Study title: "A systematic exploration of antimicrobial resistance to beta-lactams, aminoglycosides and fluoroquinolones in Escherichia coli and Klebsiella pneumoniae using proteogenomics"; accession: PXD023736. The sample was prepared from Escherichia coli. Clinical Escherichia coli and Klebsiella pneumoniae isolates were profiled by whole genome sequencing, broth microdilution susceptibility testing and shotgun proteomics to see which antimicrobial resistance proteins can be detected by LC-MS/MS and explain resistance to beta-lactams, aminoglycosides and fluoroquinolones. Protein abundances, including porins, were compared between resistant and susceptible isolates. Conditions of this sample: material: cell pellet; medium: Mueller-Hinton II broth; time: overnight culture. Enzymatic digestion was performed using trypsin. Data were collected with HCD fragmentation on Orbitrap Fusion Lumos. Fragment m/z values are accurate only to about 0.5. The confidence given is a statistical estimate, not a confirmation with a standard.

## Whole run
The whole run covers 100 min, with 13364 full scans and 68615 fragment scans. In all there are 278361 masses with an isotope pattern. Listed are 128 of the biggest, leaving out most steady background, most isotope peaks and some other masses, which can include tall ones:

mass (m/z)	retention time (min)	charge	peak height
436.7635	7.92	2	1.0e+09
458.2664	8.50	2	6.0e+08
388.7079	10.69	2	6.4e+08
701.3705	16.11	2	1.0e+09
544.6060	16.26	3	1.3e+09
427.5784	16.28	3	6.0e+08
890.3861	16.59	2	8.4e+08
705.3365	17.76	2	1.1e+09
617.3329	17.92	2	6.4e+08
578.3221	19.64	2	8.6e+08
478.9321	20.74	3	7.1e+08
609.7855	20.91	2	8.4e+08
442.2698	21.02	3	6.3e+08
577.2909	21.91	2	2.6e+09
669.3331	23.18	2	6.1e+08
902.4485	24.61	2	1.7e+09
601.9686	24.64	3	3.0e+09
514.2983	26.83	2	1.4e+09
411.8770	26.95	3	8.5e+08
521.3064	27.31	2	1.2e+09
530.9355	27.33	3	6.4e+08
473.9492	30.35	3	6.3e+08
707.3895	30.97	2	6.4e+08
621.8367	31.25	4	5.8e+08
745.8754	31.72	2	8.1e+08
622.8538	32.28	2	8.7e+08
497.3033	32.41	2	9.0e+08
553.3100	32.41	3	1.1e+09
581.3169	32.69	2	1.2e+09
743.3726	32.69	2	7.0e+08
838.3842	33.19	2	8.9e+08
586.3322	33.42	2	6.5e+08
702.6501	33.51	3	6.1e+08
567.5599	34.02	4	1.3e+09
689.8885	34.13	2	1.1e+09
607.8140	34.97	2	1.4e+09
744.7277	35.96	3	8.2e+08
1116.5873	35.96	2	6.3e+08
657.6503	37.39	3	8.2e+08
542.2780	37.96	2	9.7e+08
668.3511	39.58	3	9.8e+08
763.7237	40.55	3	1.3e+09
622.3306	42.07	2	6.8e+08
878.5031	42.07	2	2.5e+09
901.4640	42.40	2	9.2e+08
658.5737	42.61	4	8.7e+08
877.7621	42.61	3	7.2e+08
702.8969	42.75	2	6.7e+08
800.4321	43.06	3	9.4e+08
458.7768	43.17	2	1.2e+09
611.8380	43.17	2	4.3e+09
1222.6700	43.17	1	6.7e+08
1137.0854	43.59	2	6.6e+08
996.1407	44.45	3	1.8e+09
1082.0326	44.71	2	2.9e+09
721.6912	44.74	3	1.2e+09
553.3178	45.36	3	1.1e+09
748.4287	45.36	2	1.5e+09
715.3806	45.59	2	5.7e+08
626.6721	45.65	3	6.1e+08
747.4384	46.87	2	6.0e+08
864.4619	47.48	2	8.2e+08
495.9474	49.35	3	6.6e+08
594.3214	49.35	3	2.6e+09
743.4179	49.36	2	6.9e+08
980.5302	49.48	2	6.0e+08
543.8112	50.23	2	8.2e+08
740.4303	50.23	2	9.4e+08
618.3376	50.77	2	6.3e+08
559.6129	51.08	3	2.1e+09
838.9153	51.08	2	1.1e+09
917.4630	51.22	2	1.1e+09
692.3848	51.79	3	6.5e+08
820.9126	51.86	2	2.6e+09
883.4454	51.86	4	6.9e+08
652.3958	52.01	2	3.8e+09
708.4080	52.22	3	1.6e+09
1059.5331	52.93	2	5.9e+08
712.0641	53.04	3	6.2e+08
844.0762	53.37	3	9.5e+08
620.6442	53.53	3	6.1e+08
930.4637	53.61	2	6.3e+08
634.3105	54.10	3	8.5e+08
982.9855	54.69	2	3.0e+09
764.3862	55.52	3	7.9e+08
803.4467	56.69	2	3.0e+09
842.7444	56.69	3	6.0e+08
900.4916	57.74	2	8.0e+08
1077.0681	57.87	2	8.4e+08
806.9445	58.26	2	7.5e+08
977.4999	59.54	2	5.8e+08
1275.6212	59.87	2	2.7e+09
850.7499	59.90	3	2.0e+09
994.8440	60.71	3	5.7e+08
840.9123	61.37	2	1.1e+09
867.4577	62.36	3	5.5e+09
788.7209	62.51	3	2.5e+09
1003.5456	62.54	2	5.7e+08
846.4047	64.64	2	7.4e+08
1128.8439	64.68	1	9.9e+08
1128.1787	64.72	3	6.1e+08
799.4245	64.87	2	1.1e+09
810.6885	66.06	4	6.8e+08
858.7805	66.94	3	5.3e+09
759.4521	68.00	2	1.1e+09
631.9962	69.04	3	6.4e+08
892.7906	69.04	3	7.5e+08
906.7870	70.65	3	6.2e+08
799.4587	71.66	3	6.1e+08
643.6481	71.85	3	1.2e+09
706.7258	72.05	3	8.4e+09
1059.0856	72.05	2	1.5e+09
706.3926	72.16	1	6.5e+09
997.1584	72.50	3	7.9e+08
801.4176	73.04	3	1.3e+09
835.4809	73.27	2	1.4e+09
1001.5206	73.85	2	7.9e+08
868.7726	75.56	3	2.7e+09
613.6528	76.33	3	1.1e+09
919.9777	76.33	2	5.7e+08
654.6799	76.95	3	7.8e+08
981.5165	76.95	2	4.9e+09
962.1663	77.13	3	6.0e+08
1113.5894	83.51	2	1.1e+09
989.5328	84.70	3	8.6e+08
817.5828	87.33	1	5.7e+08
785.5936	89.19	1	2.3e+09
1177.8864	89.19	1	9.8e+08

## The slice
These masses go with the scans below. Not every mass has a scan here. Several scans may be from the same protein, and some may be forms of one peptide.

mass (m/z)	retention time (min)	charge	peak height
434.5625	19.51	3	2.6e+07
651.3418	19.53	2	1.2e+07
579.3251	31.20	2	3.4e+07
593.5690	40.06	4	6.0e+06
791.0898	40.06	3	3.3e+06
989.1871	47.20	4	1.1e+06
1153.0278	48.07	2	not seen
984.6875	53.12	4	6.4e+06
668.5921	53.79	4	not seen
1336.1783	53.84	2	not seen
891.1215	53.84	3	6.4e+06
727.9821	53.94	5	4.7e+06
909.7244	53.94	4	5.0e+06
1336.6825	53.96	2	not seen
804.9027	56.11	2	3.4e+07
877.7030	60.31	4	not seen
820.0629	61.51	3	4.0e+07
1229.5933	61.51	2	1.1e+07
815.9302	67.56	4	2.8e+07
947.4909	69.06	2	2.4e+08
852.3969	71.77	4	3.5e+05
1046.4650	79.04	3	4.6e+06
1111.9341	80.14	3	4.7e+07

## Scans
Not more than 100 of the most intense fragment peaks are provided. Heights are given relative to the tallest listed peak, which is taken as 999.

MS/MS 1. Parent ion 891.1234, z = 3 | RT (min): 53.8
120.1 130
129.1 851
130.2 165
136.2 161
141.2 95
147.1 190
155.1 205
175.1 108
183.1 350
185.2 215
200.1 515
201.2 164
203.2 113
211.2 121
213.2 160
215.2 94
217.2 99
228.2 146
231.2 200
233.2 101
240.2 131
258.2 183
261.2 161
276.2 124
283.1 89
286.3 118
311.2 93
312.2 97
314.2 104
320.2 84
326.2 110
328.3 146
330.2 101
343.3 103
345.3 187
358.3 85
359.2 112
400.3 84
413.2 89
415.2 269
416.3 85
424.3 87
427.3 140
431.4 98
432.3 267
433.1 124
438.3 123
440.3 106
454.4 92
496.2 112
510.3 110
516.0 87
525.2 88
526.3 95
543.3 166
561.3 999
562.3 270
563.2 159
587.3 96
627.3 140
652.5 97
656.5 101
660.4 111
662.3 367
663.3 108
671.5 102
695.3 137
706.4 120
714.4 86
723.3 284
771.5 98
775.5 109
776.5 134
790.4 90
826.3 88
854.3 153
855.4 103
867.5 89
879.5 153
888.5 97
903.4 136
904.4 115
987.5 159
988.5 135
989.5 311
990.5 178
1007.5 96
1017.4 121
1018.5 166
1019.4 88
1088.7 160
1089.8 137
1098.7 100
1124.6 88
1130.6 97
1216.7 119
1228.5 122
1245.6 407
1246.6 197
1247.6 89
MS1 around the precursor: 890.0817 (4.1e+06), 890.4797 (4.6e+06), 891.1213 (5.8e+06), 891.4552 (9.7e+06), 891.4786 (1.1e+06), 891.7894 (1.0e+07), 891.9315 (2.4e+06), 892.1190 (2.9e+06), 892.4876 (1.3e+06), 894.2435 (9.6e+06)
Annotated peaks: y1 = 147.1; y2 = 276.2; y5 = 561.3; y6 = 662.3; y7 = 775.5; y8 = 888.5; y9 = 989.5; y10 = 1088.7; y11 = 1216.7; y14 2+ = 771.5; b2 = 228.2; b6 = 723.3; b7 = 854.3; b8 = 1017.4; b10 = 1245.6; y1-H2O = 129.1; y5-H2O = 543.3; b10-NH3 = 1228.5; a2 = 200.1; a6 = 695.3; imm Y = 136.2; y5 iso1 = 562.3; y6 iso1 = 663.3; b7 iso1 = 855.4; y9 iso1 = 990.5; y10 iso1 = 1089.8; b10 iso1 = 1246.6
Candidate: NIDNEHMYLDPIKVTLLTPGMEK
Reliability: 0.99

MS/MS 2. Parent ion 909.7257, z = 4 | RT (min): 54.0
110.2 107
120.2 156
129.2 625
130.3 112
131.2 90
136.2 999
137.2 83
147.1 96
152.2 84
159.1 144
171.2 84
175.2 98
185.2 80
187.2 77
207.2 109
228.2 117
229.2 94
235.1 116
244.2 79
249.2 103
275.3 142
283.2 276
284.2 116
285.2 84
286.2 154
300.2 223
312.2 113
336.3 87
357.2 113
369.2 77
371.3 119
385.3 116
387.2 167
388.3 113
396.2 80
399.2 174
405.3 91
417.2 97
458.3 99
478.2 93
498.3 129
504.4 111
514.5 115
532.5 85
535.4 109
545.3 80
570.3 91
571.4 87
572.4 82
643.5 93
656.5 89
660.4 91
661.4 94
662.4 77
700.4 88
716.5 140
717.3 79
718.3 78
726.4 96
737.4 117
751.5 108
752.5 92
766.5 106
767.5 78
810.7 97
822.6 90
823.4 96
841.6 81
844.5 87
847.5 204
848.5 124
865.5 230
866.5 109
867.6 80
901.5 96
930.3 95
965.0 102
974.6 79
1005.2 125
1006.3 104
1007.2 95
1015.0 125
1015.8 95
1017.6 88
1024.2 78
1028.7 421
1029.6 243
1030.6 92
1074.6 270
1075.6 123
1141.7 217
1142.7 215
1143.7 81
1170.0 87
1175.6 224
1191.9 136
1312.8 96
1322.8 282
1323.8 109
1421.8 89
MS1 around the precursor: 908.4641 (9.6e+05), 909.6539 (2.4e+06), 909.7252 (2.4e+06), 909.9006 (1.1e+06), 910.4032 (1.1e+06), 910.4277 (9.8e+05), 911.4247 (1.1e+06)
Annotated peaks: y1 = 147.1; y2 = 275.3; y4 = 535.4; y6 = 751.5; y7 = 865.5; y8 = 1028.7; y9 = 1141.7; y11 2+ = 656.5; b2 = 228.2; b3 = 357.2; b4 = 458.3; b8 = 841.6; b9 2+ = 514.5; b13 2+ = 716.5; b15 2+ = 822.6; b17 2+ = 930.3; b19 2+ = 1024.2; b22 2+ = 1191.9; y1-H2O = 129.2; y7-H2O = 847.5; imm H = 110.2; imm F = 120.2; imm Y = 136.2; imm W = 159.1; y7-H2O iso1 = 848.5; y7 iso1 = 866.5; y8 iso1 = 1029.6
Candidate: VKETPNATWPVHAVITNSTYDGLLYNTDFIKK
Reliability: 0.99

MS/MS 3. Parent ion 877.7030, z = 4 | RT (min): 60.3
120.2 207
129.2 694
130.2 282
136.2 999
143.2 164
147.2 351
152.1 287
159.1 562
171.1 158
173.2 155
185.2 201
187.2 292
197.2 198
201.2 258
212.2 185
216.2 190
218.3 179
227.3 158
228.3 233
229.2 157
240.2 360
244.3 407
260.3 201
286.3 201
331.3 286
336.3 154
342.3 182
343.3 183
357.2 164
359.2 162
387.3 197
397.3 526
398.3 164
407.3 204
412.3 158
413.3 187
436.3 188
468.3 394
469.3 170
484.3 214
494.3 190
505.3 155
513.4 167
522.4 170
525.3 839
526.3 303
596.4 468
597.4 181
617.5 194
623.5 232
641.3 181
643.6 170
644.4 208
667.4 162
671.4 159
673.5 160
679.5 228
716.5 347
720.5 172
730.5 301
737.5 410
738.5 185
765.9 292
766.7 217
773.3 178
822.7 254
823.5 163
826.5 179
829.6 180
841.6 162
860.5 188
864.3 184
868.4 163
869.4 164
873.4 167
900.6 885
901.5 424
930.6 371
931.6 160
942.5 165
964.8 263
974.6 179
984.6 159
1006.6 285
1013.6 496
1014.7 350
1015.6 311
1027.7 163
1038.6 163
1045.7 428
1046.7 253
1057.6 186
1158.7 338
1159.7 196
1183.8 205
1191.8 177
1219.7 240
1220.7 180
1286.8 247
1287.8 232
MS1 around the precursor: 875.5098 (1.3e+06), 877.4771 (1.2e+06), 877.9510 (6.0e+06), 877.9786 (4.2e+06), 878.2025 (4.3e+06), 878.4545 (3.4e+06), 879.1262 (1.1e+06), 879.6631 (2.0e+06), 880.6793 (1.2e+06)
Relative to scan 2, this peptide measures about 128.09 Da lighter. Recurring here: scan 2's b2, b3, b8, b13 2+, b15 2+, b22 2+ and y1. Moved by the same mass: that scan's y4 to 407.3 (y3 here), y6 to 623.5 (y5 here), y7 to 737.5 (y6 here), y8 to 900.6 (y7 here), y9 to 1013.6 (y8 here).
Annotated peaks: y1 = 147.2; y2 = 260.3; y3 = 407.3; y4 = 522.4; y5 = 623.5; y6 = 737.5; y7 = 900.6; y8 = 1013.6; y10 = 1183.8; b2 = 228.3; b3 = 357.2; b8 = 841.6; b9 = 1027.7; b13 2+ = 716.5; b14 2+ = 765.9; b15 2+ = 822.7; b22 2+ = 1191.8; y1-H2O = 129.2; y6-NH3 = 720.5; imm F = 120.2; imm Y = 136.2; imm W = 159.1; y6 iso1 = 738.5; y7 iso1 = 901.5; y8 iso1 = 1014.7
Candidate: VKETPNATWPVHAVITNSTYDGLLYNTDFIK
Reliability: 0.99

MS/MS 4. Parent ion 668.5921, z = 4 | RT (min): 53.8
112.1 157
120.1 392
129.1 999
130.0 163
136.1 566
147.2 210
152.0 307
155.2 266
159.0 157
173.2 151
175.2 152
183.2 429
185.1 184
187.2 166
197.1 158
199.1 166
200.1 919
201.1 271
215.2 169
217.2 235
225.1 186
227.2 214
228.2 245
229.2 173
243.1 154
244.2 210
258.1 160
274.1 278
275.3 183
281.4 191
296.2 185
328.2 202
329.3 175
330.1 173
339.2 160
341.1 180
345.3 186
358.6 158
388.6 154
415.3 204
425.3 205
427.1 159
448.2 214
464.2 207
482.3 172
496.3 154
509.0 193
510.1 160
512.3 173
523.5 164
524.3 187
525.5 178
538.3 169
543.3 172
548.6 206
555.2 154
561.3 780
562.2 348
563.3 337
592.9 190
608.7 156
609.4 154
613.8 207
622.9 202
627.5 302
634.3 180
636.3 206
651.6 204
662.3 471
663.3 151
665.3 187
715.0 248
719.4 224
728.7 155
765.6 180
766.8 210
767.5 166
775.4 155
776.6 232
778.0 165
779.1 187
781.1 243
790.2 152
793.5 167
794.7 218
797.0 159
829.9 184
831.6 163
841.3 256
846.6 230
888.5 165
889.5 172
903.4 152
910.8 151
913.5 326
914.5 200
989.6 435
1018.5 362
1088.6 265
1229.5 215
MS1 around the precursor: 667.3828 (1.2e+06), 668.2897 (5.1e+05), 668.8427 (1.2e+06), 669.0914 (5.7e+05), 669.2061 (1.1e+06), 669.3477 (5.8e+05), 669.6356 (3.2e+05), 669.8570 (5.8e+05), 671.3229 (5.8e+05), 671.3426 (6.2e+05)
The same neutral mass as scan 1, in a different charge state and at about the same time. Recurring here: scan 1's b2, y1, y5, y6, y7, y8, y9 and y10.
Annotated peaks: y1 = 147.2; y4 = 464.2; y5 = 561.3; y6 = 662.3; y7 = 775.4; y8 = 888.5; y9 = 989.6; y10 = 1088.6; b2 = 228.2; y1-H2O = 129.1; y2-H2O = 258.1; y5-H2O = 543.3; a2 = 200.1; imm Y = 136.1; y5 iso1 = 562.2; y6 iso1 = 663.3
Candidate: NIDNEHMYLDPIKVTLLTPGMEK
Reliability: 0.99

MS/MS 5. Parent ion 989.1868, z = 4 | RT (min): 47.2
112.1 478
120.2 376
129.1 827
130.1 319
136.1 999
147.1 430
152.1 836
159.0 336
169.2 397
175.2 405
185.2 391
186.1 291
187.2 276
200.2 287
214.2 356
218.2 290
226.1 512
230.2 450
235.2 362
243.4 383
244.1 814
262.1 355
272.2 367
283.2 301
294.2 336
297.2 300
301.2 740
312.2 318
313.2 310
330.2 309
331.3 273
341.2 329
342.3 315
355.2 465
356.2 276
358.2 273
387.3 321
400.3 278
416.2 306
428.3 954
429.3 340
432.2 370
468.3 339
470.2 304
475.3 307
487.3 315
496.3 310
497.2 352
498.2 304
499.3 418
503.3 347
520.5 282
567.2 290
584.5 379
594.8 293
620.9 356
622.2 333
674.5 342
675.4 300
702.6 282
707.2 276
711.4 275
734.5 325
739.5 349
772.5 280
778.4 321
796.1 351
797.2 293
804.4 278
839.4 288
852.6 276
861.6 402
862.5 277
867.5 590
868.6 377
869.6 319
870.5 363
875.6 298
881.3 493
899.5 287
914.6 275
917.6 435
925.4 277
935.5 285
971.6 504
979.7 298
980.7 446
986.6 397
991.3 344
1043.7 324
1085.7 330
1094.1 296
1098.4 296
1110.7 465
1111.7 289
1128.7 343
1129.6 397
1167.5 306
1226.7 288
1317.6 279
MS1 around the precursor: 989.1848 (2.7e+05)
Annotated peaks: y1 = 147.1; y2 = 294.2; y4 = 496.3; y5 = 567.2; y7 = 739.5; y19 2+ = 991.3; b3 = 272.2; b16 2+ = 935.5; b20 2+ = 1128.7; y1-H2O = 129.1; a3 = 244.1; a4 = 358.2; y12 or y23 2+ = 1226.7; imm F = 120.2; imm Y = 136.1
Candidate: GDVNEETFNEAYMMHTTTSPHYGIVASTETAAAMM[Oxidation]K with an M+2 precursor
Reliability: 0.65
Other possibilities: GDVNEETFNEAYMMHTTTSPHYGIVASTETAAAM[Oxidation]MK with an M+2 precursor - 0.10; GDVN[Deamidated]EETFNEAYMMHTTTSPHYGIVASTETAAAMM[Oxidation]K with an M+1 precursor - 0.10; GDVNEETFN[Deamidated]EAYMMHTTTSPHYGIVASTETAAAMM[Oxidation]K with an M+1 precursor - 0.05

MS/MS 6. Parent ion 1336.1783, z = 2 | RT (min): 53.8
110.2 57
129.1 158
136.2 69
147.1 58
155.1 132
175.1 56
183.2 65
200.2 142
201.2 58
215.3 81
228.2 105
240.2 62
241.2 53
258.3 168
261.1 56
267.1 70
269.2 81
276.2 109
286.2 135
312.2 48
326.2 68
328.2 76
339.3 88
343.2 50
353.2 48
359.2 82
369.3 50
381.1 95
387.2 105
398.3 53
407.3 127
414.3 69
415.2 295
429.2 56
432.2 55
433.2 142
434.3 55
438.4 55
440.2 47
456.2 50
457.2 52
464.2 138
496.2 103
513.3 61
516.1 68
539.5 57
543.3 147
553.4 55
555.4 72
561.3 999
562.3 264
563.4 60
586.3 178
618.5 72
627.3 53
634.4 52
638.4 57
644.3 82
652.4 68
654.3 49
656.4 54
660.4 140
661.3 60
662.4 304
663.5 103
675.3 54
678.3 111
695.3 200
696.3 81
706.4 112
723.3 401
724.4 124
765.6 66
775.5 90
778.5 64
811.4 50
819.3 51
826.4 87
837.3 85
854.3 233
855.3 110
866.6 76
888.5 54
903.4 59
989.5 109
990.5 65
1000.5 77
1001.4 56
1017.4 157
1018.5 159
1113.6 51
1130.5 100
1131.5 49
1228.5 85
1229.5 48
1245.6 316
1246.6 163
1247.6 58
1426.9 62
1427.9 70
The same neutral mass as scan 4, at another charge and at about the same time. Shared peaks include scan 4's b2, y1, y4, y5, y6, y7, y8 and y9.
Annotated peaks: y1 = 147.1; y2 = 276.2; y3 = 407.3; y4 = 464.2; y5 = 561.3; y6 = 662.4; y7 = 775.5; y8 = 888.5; y9 = 989.5; y13 = 1426.9; b2 = 228.2; b3 = 343.2; b4 = 457.2; b5 = 586.3; b6 = 723.3; b7 = 854.3; b8 = 1017.4; b9 = 1130.5; b10 = 1245.6; y1-H2O = 129.1; y2-H2O = 258.3; y5-H2O = 543.3; y6-H2O = 644.3; b3-NH3 = 326.2; b4-NH3 = 440.2; b6-NH3 = 706.4; b7-NH3 = 837.3; b8-NH3 = 1000.5; b10-NH3 = 1228.5; a2 = 200.2; a4 = 429.2; a6 = 695.3; a7 = 826.4; imm H = 110.2; imm Y = 136.2; y5 iso1 = 562.3; y6 iso1 = 663.5; b6 iso1 = 724.4; b7 iso1 = 855.3; y9 iso1 = 990.5; b8-NH3 iso1 = 1001.4; b9 iso1 = 1131.5; b10-NH3 iso1 = 1229.5; b10 iso1 = 1246.6
Candidate: NIDNEHMYLDPIKVTLLTPGMEK
Reliability: 0.99

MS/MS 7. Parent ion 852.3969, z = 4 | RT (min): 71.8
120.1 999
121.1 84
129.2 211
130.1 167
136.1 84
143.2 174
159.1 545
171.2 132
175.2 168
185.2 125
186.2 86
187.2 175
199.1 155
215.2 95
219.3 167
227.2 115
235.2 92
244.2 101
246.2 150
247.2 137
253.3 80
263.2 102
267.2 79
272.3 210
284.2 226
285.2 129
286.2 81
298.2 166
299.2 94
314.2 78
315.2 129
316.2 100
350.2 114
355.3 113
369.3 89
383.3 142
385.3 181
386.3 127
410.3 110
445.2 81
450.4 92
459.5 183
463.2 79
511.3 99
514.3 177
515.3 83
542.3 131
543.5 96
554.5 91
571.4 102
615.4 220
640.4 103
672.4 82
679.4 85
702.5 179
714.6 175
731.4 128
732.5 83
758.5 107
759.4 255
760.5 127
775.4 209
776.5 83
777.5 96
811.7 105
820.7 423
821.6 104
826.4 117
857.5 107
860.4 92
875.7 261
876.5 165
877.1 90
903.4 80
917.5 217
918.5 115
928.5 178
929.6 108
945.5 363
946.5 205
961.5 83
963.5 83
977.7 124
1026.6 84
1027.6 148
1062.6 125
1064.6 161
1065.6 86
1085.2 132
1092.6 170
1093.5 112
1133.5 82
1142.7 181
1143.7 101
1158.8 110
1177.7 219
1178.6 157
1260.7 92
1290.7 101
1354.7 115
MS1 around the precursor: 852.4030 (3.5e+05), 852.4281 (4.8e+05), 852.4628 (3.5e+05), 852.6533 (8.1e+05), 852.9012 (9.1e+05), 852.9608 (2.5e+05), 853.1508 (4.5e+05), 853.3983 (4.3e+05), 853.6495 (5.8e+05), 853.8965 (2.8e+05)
Annotated peaks: y1 = 175.2; y3 = 385.3; y4 = 571.4; y5 = 731.4; y6 = 860.4; y7 = 961.5; y8 = 1062.6; y9 = 1177.7; y10 = 1290.7; y15 2+ = 977.7; b6 = 702.5; b7 = 759.4; b8 = 945.5; b9 = 1092.6; b11 = 1354.7; b2-NH3 = 253.3; a8 = 917.5; a9 = 1064.6; y13 2+ or b13 2+ = 820.7; imm F = 120.1; imm W = 159.1; b7 iso1 = 760.5; b8 iso1 = 946.5; b9 iso1 = 1093.5; y9 iso1 = 1178.6
Candidate: LRTESDGWFFDVWQPDHIDTTEC[Carbamidomethyl]WPLR
Reliability: 0.99

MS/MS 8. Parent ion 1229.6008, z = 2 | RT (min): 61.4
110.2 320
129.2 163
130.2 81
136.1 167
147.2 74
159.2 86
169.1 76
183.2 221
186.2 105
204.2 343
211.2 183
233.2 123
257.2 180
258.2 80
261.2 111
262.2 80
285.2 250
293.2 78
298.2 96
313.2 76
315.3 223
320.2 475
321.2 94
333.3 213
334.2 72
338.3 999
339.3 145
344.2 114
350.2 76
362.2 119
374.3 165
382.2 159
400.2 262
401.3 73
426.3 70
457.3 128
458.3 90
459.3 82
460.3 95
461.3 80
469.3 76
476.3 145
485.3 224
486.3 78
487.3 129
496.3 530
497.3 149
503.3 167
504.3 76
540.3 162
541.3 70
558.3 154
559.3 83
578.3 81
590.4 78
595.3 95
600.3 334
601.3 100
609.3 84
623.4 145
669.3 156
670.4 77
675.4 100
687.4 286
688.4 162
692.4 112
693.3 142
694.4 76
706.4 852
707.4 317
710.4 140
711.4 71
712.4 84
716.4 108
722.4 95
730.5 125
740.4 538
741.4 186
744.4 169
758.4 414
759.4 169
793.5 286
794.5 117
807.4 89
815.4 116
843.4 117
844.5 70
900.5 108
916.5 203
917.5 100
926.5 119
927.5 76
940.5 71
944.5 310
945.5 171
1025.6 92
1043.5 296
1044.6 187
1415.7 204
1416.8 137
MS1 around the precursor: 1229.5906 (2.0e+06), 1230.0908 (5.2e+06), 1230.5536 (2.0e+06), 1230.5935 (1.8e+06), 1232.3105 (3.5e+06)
Annotated peaks: y1 = 147.2; y2 = 204.2; y3 = 333.3; y4 = 496.3; y5 = 609.3; y6 = 706.4; y7 = 793.5; y8 = 940.5; y10 2+ = 578.3; y12 = 1415.7; b3 = 338.3; b4 = 485.3; b5 = 600.3; b6 = 687.4; b7 = 758.4; b8 = 944.5; b9 = 1043.5; y1-H2O = 129.2; y2-H2O = 186.2; y3-H2O = 315.3; b2-H2O = 183.2; b3-H2O = 320.2; b6-H2O = 669.3; b7-H2O = 740.4; b8-H2O = 926.5; b9-H2O = 1025.6; a4 = 457.3; a7 = 730.5; a8 = 916.5; imm H = 110.2; imm Y = 136.1; imm W = 159.2; b4 iso1 = 486.3; y4 iso1 = 497.3; b5 iso1 = 601.3; b6-H2O iso1 = 670.4; y6 iso1 = 707.4; b7-H2O iso1 = 741.4; b7 iso1 = 759.4; y7 iso1 = 794.5; b8-H2O iso1 = 927.5; b8 iso1 = 945.5; b9 iso1 = 1044.6; y12 iso1 = 1416.8
Candidate: SIHFDSAWVPYTNFSPIYEGK
Reliability: 0.90

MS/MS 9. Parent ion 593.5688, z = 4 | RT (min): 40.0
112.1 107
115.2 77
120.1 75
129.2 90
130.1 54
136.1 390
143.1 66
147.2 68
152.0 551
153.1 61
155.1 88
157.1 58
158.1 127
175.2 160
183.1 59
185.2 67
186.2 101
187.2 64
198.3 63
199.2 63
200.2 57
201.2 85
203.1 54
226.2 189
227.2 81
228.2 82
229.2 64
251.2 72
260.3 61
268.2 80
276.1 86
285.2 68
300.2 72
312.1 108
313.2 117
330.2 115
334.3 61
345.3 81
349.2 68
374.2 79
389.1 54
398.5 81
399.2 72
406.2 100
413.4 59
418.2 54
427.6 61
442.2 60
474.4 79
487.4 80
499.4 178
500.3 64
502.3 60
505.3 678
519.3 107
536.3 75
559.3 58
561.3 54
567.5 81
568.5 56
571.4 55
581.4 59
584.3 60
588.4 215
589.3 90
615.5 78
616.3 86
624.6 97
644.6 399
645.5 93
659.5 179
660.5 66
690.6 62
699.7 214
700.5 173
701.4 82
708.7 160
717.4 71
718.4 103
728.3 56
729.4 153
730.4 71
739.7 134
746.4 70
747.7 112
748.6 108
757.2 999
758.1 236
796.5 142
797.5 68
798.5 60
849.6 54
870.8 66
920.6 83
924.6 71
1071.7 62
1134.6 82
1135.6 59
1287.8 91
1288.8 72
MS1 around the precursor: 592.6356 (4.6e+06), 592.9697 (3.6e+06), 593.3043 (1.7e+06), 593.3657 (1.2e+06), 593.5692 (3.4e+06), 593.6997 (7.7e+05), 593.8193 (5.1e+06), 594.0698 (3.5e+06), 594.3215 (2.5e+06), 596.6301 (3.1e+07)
Annotated peaks: y1 = 175.2; y2 2+ = 152.0; y3 = 374.2; y4 = 487.4; y5 = 588.4; y6 = 659.5; y6 2+ = 330.2; y7 = 796.5; y8 = 924.6; y9 = 1071.7; y11 = 1287.8; y11 2+ = 644.6; y12 2+ = 708.7; y13 2+ = 757.2; y13 3+ = 505.3; b2 = 186.2; b3 = 349.2; b4 = 406.2; b5 = 519.3; b7 2+ = 345.3; b8 = 746.4; y1-H2O = 157.1; y5-NH3 = 571.4; b5-NH3 = 502.3; a8 = 718.4; a2 or y1-NH3 = 158.1; b8-NH3 or y20 3+ = 729.4; imm F = 120.1; imm Y = 136.1; y5 iso1 = 589.3; y6 iso1 = 660.5; y7 iso1 = 797.5; y11 iso1 = 1288.8
Candidate: NAYGILGGIPQSEFQHATIAKR
Reliability: 0.99

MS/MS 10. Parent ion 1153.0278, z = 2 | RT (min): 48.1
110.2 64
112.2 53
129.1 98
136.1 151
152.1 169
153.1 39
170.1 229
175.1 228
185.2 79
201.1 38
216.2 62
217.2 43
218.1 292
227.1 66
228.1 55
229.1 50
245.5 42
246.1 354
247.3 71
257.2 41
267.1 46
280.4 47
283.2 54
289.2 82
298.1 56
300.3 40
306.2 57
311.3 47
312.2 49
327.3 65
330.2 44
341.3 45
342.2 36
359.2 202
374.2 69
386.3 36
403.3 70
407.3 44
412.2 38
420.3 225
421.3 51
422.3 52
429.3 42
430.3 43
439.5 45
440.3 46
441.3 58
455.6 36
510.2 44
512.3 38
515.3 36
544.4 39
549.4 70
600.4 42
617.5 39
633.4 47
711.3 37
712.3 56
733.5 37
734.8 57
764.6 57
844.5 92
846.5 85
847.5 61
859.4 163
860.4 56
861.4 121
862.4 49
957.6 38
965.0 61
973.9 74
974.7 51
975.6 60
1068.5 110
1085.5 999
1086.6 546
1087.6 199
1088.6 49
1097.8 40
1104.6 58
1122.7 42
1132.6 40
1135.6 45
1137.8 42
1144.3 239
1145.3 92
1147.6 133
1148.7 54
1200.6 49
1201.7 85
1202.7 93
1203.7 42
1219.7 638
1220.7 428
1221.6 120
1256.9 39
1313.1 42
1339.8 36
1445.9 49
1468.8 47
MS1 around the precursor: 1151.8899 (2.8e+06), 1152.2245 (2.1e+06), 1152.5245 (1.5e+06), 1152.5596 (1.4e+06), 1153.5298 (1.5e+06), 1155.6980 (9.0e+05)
Annotated peaks: y1 = 175.1; y2 = 306.2; y3 = 420.3; y4 = 549.4; y5 = 712.3; y6 = 859.4; y8 = 1085.5; y9 = 1200.6; b2 = 246.1; b3 = 359.2; b8 = 975.6; b9 = 1104.6; b10 = 1219.7; b12 = 1445.9; y2-NH3 = 289.2; y8-NH3 = 1068.5; b3-H2O = 341.3; b8-H2O = 957.6; b10-H2O = 1201.7; b10-NH3 = 1202.7; a2 = 218.1; a5 = 515.3; precursor-NH3 2+ = 1144.3; imm Y = 136.1; y3 iso1 = 421.3; y6 iso1 = 860.4; y8 iso1 = 1086.6; b10-NH3 iso1 = 1203.7; b10 iso1 = 1220.7
Candidate: NMLPSLYREDPEFYENMR with an M+1 precursor
Reliability: 0.99

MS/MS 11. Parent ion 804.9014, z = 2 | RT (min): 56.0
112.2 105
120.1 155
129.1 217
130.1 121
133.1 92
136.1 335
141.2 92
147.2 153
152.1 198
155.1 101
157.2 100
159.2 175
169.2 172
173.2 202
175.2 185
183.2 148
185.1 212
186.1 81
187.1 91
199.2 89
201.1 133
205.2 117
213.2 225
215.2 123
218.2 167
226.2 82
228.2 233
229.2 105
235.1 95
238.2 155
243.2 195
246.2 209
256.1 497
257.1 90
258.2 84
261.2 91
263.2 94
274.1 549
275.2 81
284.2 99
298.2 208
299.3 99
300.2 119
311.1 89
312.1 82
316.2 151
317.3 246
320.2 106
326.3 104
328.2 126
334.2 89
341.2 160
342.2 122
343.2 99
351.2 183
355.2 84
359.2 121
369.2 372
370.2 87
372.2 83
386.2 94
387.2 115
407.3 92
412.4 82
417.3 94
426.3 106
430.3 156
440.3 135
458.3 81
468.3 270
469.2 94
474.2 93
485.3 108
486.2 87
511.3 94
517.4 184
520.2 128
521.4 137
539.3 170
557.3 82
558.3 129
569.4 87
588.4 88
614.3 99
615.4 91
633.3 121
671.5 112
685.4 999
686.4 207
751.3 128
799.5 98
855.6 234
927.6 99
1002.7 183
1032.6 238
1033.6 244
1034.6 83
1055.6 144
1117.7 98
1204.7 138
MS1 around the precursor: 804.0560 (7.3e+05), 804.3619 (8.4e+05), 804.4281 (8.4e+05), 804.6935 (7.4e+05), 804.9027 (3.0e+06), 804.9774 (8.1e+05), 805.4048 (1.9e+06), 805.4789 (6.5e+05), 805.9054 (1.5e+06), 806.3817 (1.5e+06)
Annotated peaks: y1 = 147.2; y2 = 218.2; y3 = 317.3; y4 = 430.3; y5 = 517.4; y6 = 588.4; y7 = 685.4; y9 = 855.6; y10 = 1002.7; y11 = 1117.7; y12 = 1204.7; b2 = 173.2; b3 = 274.1; y1-H2O = 129.1; y2-NH3 = 201.1; y3-NH3 = 300.2; y4-H2O = 412.4; b2-H2O = 155.1; b3-H2O = 256.1; b4-H2O = 387.2; b5-H2O = 474.2; a3 = 246.2; imm F = 120.1; y7 iso1 = 686.4
Candidate: DGTMSDFGIPASIVAK
Reliability: 0.99

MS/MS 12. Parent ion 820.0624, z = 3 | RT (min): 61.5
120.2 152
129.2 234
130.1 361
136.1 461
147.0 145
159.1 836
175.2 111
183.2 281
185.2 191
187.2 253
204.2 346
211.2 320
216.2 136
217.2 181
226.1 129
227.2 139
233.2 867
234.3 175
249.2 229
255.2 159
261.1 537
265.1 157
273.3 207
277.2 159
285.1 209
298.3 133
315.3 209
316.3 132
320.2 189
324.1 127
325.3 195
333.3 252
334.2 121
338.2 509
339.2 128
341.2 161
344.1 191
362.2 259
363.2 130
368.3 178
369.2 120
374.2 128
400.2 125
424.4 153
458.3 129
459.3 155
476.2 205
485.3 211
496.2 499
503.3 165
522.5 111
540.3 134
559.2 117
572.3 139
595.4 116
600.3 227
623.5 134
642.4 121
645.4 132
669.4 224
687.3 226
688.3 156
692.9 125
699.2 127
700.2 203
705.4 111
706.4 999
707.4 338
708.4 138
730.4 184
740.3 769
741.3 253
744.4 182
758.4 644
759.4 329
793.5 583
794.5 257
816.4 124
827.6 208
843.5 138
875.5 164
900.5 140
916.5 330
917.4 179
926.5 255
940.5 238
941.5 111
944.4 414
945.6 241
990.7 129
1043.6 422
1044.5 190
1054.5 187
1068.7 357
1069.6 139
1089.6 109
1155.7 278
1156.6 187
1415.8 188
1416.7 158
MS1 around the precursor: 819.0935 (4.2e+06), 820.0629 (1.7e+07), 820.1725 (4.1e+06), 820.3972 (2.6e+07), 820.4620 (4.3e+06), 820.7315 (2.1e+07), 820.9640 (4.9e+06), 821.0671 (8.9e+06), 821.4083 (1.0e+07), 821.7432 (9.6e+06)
Same neutral mass as scan 8, in a different charge state and at about the same time. Recurring here: scan 8's y1, y2, y3, y4, y6, y7, y8 and y12.
Annotated peaks: y1 = 147.0; y2 = 204.2; y3 = 333.3; y4 = 496.2; y6 = 706.4; y7 = 793.5; y8 = 940.5; y9 = 1054.5; y10 = 1155.7; y12 = 1415.8; b3 = 338.2; b4 = 485.3; b5 = 600.3; b6 = 687.3; b7 = 758.4; b8 = 944.4; b9 = 1043.6; b9 2+ = 522.5; y1-NH3 = 130.1; y2-NH3 = 187.2; y3-H2O = 315.3; b2-H2O = 183.2; b3-H2O = 320.2; b7-H2O = 740.3; a7 = 730.4; b16-H2O 2+ or a8 = 916.5; imm F = 120.2; imm Y = 136.1; imm W = 159.1; y6 iso1 = 707.4; b7-H2O iso1 = 741.3; b7 iso1 = 759.4; y7 iso1 = 794.5; y8 iso1 = 941.5; b8 iso1 = 945.6; b9 iso1 = 1044.5; y12 iso1 = 1416.7
Candidate: SIHFDSAWVPYTNFSPIYEGK
Reliability: 0.99

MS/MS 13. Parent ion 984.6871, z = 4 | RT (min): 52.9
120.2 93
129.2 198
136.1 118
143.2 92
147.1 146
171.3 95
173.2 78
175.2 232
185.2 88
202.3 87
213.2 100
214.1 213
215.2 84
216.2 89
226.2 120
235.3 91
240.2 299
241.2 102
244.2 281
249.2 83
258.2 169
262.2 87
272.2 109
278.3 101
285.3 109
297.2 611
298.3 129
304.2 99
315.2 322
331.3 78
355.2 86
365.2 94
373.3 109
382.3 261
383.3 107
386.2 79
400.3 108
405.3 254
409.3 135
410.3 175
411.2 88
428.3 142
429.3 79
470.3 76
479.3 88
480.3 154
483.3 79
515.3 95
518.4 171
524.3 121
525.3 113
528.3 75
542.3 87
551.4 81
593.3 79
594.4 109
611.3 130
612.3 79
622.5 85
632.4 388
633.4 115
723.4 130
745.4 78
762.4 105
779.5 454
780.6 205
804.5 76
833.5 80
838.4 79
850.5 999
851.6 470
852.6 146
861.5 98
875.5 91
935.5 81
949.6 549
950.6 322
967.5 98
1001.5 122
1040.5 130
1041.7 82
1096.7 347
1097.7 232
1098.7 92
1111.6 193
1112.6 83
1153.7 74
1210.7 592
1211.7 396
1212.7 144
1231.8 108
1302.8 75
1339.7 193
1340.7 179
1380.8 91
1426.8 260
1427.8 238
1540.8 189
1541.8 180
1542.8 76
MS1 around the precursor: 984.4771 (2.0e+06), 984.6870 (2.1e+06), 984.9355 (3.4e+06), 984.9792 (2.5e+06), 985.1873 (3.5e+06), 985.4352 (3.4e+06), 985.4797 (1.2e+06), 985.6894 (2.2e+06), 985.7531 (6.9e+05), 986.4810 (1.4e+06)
Annotated peaks: y1 = 147.1; y2 = 278.3; y3 = 409.3; y4 = 480.3; y5 = 551.4; y7 = 723.4; y10 = 1040.5; y11 = 1111.6; y12 = 1210.7; y14 = 1380.8; b2 = 173.2; b3 = 272.2; b4 = 386.2; b5 = 515.3; b7 = 745.4; a3 = 244.2; y6 or y18 3+ = 622.5; b16 2+ or y9-H2O = 935.5; imm F = 120.2; imm Y = 136.1; y10 iso1 = 1041.7; y11 iso1 = 1112.6; y12 iso1 = 1211.7
Candidate: GDVNEETFNEAYMMHTTTSPHYGIVASTETAAAMMK
Reliability: 0.99

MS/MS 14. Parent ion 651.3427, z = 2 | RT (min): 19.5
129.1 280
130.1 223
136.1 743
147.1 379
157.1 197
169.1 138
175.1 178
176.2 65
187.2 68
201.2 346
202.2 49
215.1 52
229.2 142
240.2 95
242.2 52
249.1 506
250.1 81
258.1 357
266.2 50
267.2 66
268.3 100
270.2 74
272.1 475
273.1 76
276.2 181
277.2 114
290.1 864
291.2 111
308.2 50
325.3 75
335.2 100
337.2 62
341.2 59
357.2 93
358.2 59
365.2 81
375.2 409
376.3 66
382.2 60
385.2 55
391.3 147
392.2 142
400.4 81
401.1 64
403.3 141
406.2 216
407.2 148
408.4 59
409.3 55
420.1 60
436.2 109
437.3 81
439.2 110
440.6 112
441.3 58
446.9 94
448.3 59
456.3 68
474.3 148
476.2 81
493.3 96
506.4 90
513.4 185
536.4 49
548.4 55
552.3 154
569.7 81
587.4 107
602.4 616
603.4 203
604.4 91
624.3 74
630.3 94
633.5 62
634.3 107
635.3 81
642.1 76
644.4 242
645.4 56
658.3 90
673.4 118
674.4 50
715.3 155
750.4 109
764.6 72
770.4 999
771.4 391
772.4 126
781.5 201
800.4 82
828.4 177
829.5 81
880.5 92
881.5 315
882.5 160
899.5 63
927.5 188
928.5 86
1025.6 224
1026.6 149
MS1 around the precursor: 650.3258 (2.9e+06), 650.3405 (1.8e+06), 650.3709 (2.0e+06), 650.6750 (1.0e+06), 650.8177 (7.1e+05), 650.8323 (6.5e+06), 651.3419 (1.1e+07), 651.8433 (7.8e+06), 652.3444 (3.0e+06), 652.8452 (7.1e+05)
Annotated peaks: y1 = 147.1; y2 = 276.2; y3 = 375.2; y4 = 474.3; y5 = 587.4; y6 = 644.4; y7 = 781.5; y7 2+ = 391.3; y9 = 1025.6; y9 2+ = 513.4; b2 = 277.2; b5 = 658.3; b6 = 715.3; b7 = 828.4; b8 = 927.5; y1-H2O = 129.1; y2-H2O = 258.1; y3-H2O = 357.2; y4-H2O = 456.3; a2 = 249.1; a4 = 493.3; a5 = 630.3; a7 = 800.4; a8 = 899.5; y3 iso1 = 376.3; y6 iso1 = 645.4; b7 iso1 = 829.5; b8 iso1 = 928.5
Candidate: YLDEHGIVVEK
Reliability: 0.99

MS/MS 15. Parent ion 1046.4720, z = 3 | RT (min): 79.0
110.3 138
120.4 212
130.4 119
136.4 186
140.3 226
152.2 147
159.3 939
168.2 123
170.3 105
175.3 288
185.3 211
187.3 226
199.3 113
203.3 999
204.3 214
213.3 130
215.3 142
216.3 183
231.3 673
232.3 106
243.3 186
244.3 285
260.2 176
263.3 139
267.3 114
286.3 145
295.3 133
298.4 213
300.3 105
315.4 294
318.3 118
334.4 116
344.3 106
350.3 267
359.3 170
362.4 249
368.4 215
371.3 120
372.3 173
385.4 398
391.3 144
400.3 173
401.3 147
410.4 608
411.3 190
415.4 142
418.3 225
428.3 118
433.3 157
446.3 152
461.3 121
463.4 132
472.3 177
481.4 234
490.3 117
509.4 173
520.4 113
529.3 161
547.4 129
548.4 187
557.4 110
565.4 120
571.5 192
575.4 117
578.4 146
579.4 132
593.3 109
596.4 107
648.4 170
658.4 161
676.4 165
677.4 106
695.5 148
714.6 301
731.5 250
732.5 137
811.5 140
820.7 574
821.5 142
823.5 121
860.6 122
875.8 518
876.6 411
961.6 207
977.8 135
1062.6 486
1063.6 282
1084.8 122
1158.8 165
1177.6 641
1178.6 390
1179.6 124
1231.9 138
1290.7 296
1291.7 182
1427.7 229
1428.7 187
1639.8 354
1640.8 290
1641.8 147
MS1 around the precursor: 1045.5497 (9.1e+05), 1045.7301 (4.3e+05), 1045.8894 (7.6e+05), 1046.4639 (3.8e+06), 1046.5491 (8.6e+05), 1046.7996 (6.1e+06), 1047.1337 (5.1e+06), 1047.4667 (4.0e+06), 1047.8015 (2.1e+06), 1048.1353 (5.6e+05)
Relative to scan 7, the neutral mass is about 269.16 Da lighter. Recurring here: scan 7's y4, y5, y6, y7, y8, y9, y10 and y15 2+. Moved by the same mass: scan 7's b6 to 433.3 (b4 here), b7 to 490.3 (b5 here), b8 to 676.4 (b6 here), b9 to 823.5 (b7 here).
Annotated peaks: y1 = 175.3; y3 = 385.4; y4 = 571.5; y4 2+ = 286.3; y5 = 731.5; y6 = 860.6; y7 = 961.6; y7 2+ = 481.4; y8 = 1062.6; y9 = 1177.6; y10 = 1290.7; y11 = 1427.7; y11 2+ = 714.6; y13 = 1639.8; y13 2+ = 820.7; y15 2+ = 977.8; y17 2+ = 1084.8; y19 2+ = 1231.9; b2 = 231.3; b3 = 318.3; b4 = 433.3; b5 = 490.3; b6 = 676.4; b7 = 823.5; b6-H2O = 658.4; a2 = 203.3; a6 = 648.4; imm W = 159.3; y5 iso1 = 732.5; y8 iso1 = 1063.6; y9 iso1 = 1178.6; y10 iso1 = 1291.7; y11 iso1 = 1428.7; y13 iso1 = 1640.8
Candidate: TESDGWFFDVWQPDHIDTTEC[Carbamidomethyl]WPLR
Reliability: 0.90

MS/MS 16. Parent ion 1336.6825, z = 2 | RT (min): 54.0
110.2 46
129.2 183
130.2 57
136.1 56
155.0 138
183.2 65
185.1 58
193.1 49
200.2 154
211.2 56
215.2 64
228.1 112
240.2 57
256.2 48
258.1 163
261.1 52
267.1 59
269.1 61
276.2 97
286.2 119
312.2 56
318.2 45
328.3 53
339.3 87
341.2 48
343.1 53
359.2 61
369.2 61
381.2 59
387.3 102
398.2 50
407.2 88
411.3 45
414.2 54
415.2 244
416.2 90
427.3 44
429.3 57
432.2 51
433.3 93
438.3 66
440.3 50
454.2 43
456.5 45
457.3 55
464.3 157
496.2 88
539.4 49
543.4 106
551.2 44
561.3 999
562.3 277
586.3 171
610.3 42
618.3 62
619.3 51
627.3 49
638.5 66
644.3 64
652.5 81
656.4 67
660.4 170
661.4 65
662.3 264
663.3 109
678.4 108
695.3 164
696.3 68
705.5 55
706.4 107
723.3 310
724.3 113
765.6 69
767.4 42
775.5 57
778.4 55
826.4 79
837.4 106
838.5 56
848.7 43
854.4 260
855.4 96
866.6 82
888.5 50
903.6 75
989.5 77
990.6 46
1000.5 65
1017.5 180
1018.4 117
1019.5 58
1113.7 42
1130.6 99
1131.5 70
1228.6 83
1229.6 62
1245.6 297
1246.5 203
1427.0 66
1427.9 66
Annotated peaks: y2 = 276.2; y3 = 407.2; y4 = 464.3; y5 = 561.3; y6 = 662.3; y7 = 775.5; y8 = 888.5; y13 = 1427.0; b2 = 228.1; b3 = 343.1; b4 = 457.3; b5 = 586.3; b6 = 723.3; b7 = 854.4; b8 = 1017.5; b9 = 1130.6; b10 = 1245.6; y1-H2O = 129.2; y2-H2O = 258.1; y5-H2O = 543.4; y6-H2O = 644.3; b2-NH3 = 211.2; b4-NH3 = 440.3; b6-NH3 = 706.4; b7-NH3 = 837.4; b8-NH3 = 1000.5; b10-NH3 = 1228.6; a2 = 200.2; a4 = 429.3; a6 = 695.3; a7 = 826.4; imm H = 110.2; imm Y = 136.1; y5 iso1 = 562.3; y6 iso1 = 663.3; b6 iso1 = 724.3; b7-NH3 iso1 = 838.5; b7 iso1 = 855.4; b8 iso1 = 1018.4; b9 iso1 = 1131.5; b10-NH3 iso1 = 1229.6; b10 iso1 = 1246.5; y13 iso1 = 1427.9
Candidate: NIDNEHMYLDPIKVTLLTPGMEK with an M+1 precursor
Reliability: 0.99

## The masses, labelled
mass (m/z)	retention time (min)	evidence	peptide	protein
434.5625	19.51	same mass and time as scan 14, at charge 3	YLDEHGIVVEK	cadA
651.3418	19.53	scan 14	YLDEHGIVVEK	cadA
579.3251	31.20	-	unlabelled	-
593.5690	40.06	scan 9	NAYGILGGIPQSEFQHATIAKR	cadA
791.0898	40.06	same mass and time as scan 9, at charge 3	NAYGILGGIPQSEFQHATIAKR	cadA
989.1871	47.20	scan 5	GDVNEETFNEAYMMHTTTSPHYGIVASTETAAAMM[Oxidation]K with an M+2 precursor (modification uncertain)	cadA
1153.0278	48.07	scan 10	NMLPSLYREDPEFYENMR with an M+1 precursor	cadA
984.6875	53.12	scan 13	GDVNEETFNEAYMMHTTTSPHYGIVASTETAAAMMK	cadA
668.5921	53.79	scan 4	NIDNEHMYLDPIKVTLLTPGMEK	cadA
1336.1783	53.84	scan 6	NIDNEHMYLDPIKVTLLTPGMEK	cadA
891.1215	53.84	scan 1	NIDNEHMYLDPIKVTLLTPGMEK	cadA
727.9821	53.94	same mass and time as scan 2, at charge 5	VKETPNATWPVHAVITNSTYDGLLYNTDFIKK	cadA
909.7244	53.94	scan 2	VKETPNATWPVHAVITNSTYDGLLYNTDFIKK	cadA
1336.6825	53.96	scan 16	NIDNEHMYLDPIKVTLLTPGMEK with an M+1 precursor	cadA
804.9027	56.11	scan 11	DGTMSDFGIPASIVAK	cadA
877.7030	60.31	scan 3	VKETPNATWPVHAVITNSTYDGLLYNTDFIK	cadA
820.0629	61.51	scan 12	SIHFDSAWVPYTNFSPIYEGK	cadA
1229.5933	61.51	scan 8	SIHFDSAWVPYTNFSPIYEGK	cadA
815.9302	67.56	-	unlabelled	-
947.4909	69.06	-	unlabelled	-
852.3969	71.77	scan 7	LRTESDGWFFDVWQPDHIDTTEC[Carbamidomethyl]WPLR	cadA
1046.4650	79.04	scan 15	TESDGWFFDVWQPDHIDTTEC[Carbamidomethyl]WPLR	cadA
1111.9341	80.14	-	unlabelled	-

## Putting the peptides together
- Scans 1, 2, 3, 4, 5, 6, 7, 8, 9, 10, 11, 12, 13, 14, 15 and 16: 11 peptides of Inducible lysine decarboxylase (cadA, P0A9H4). These scans cover residues 267-320, 326-346, 382-417, 442-468, 478-527 and 568-585 of its 715 residues.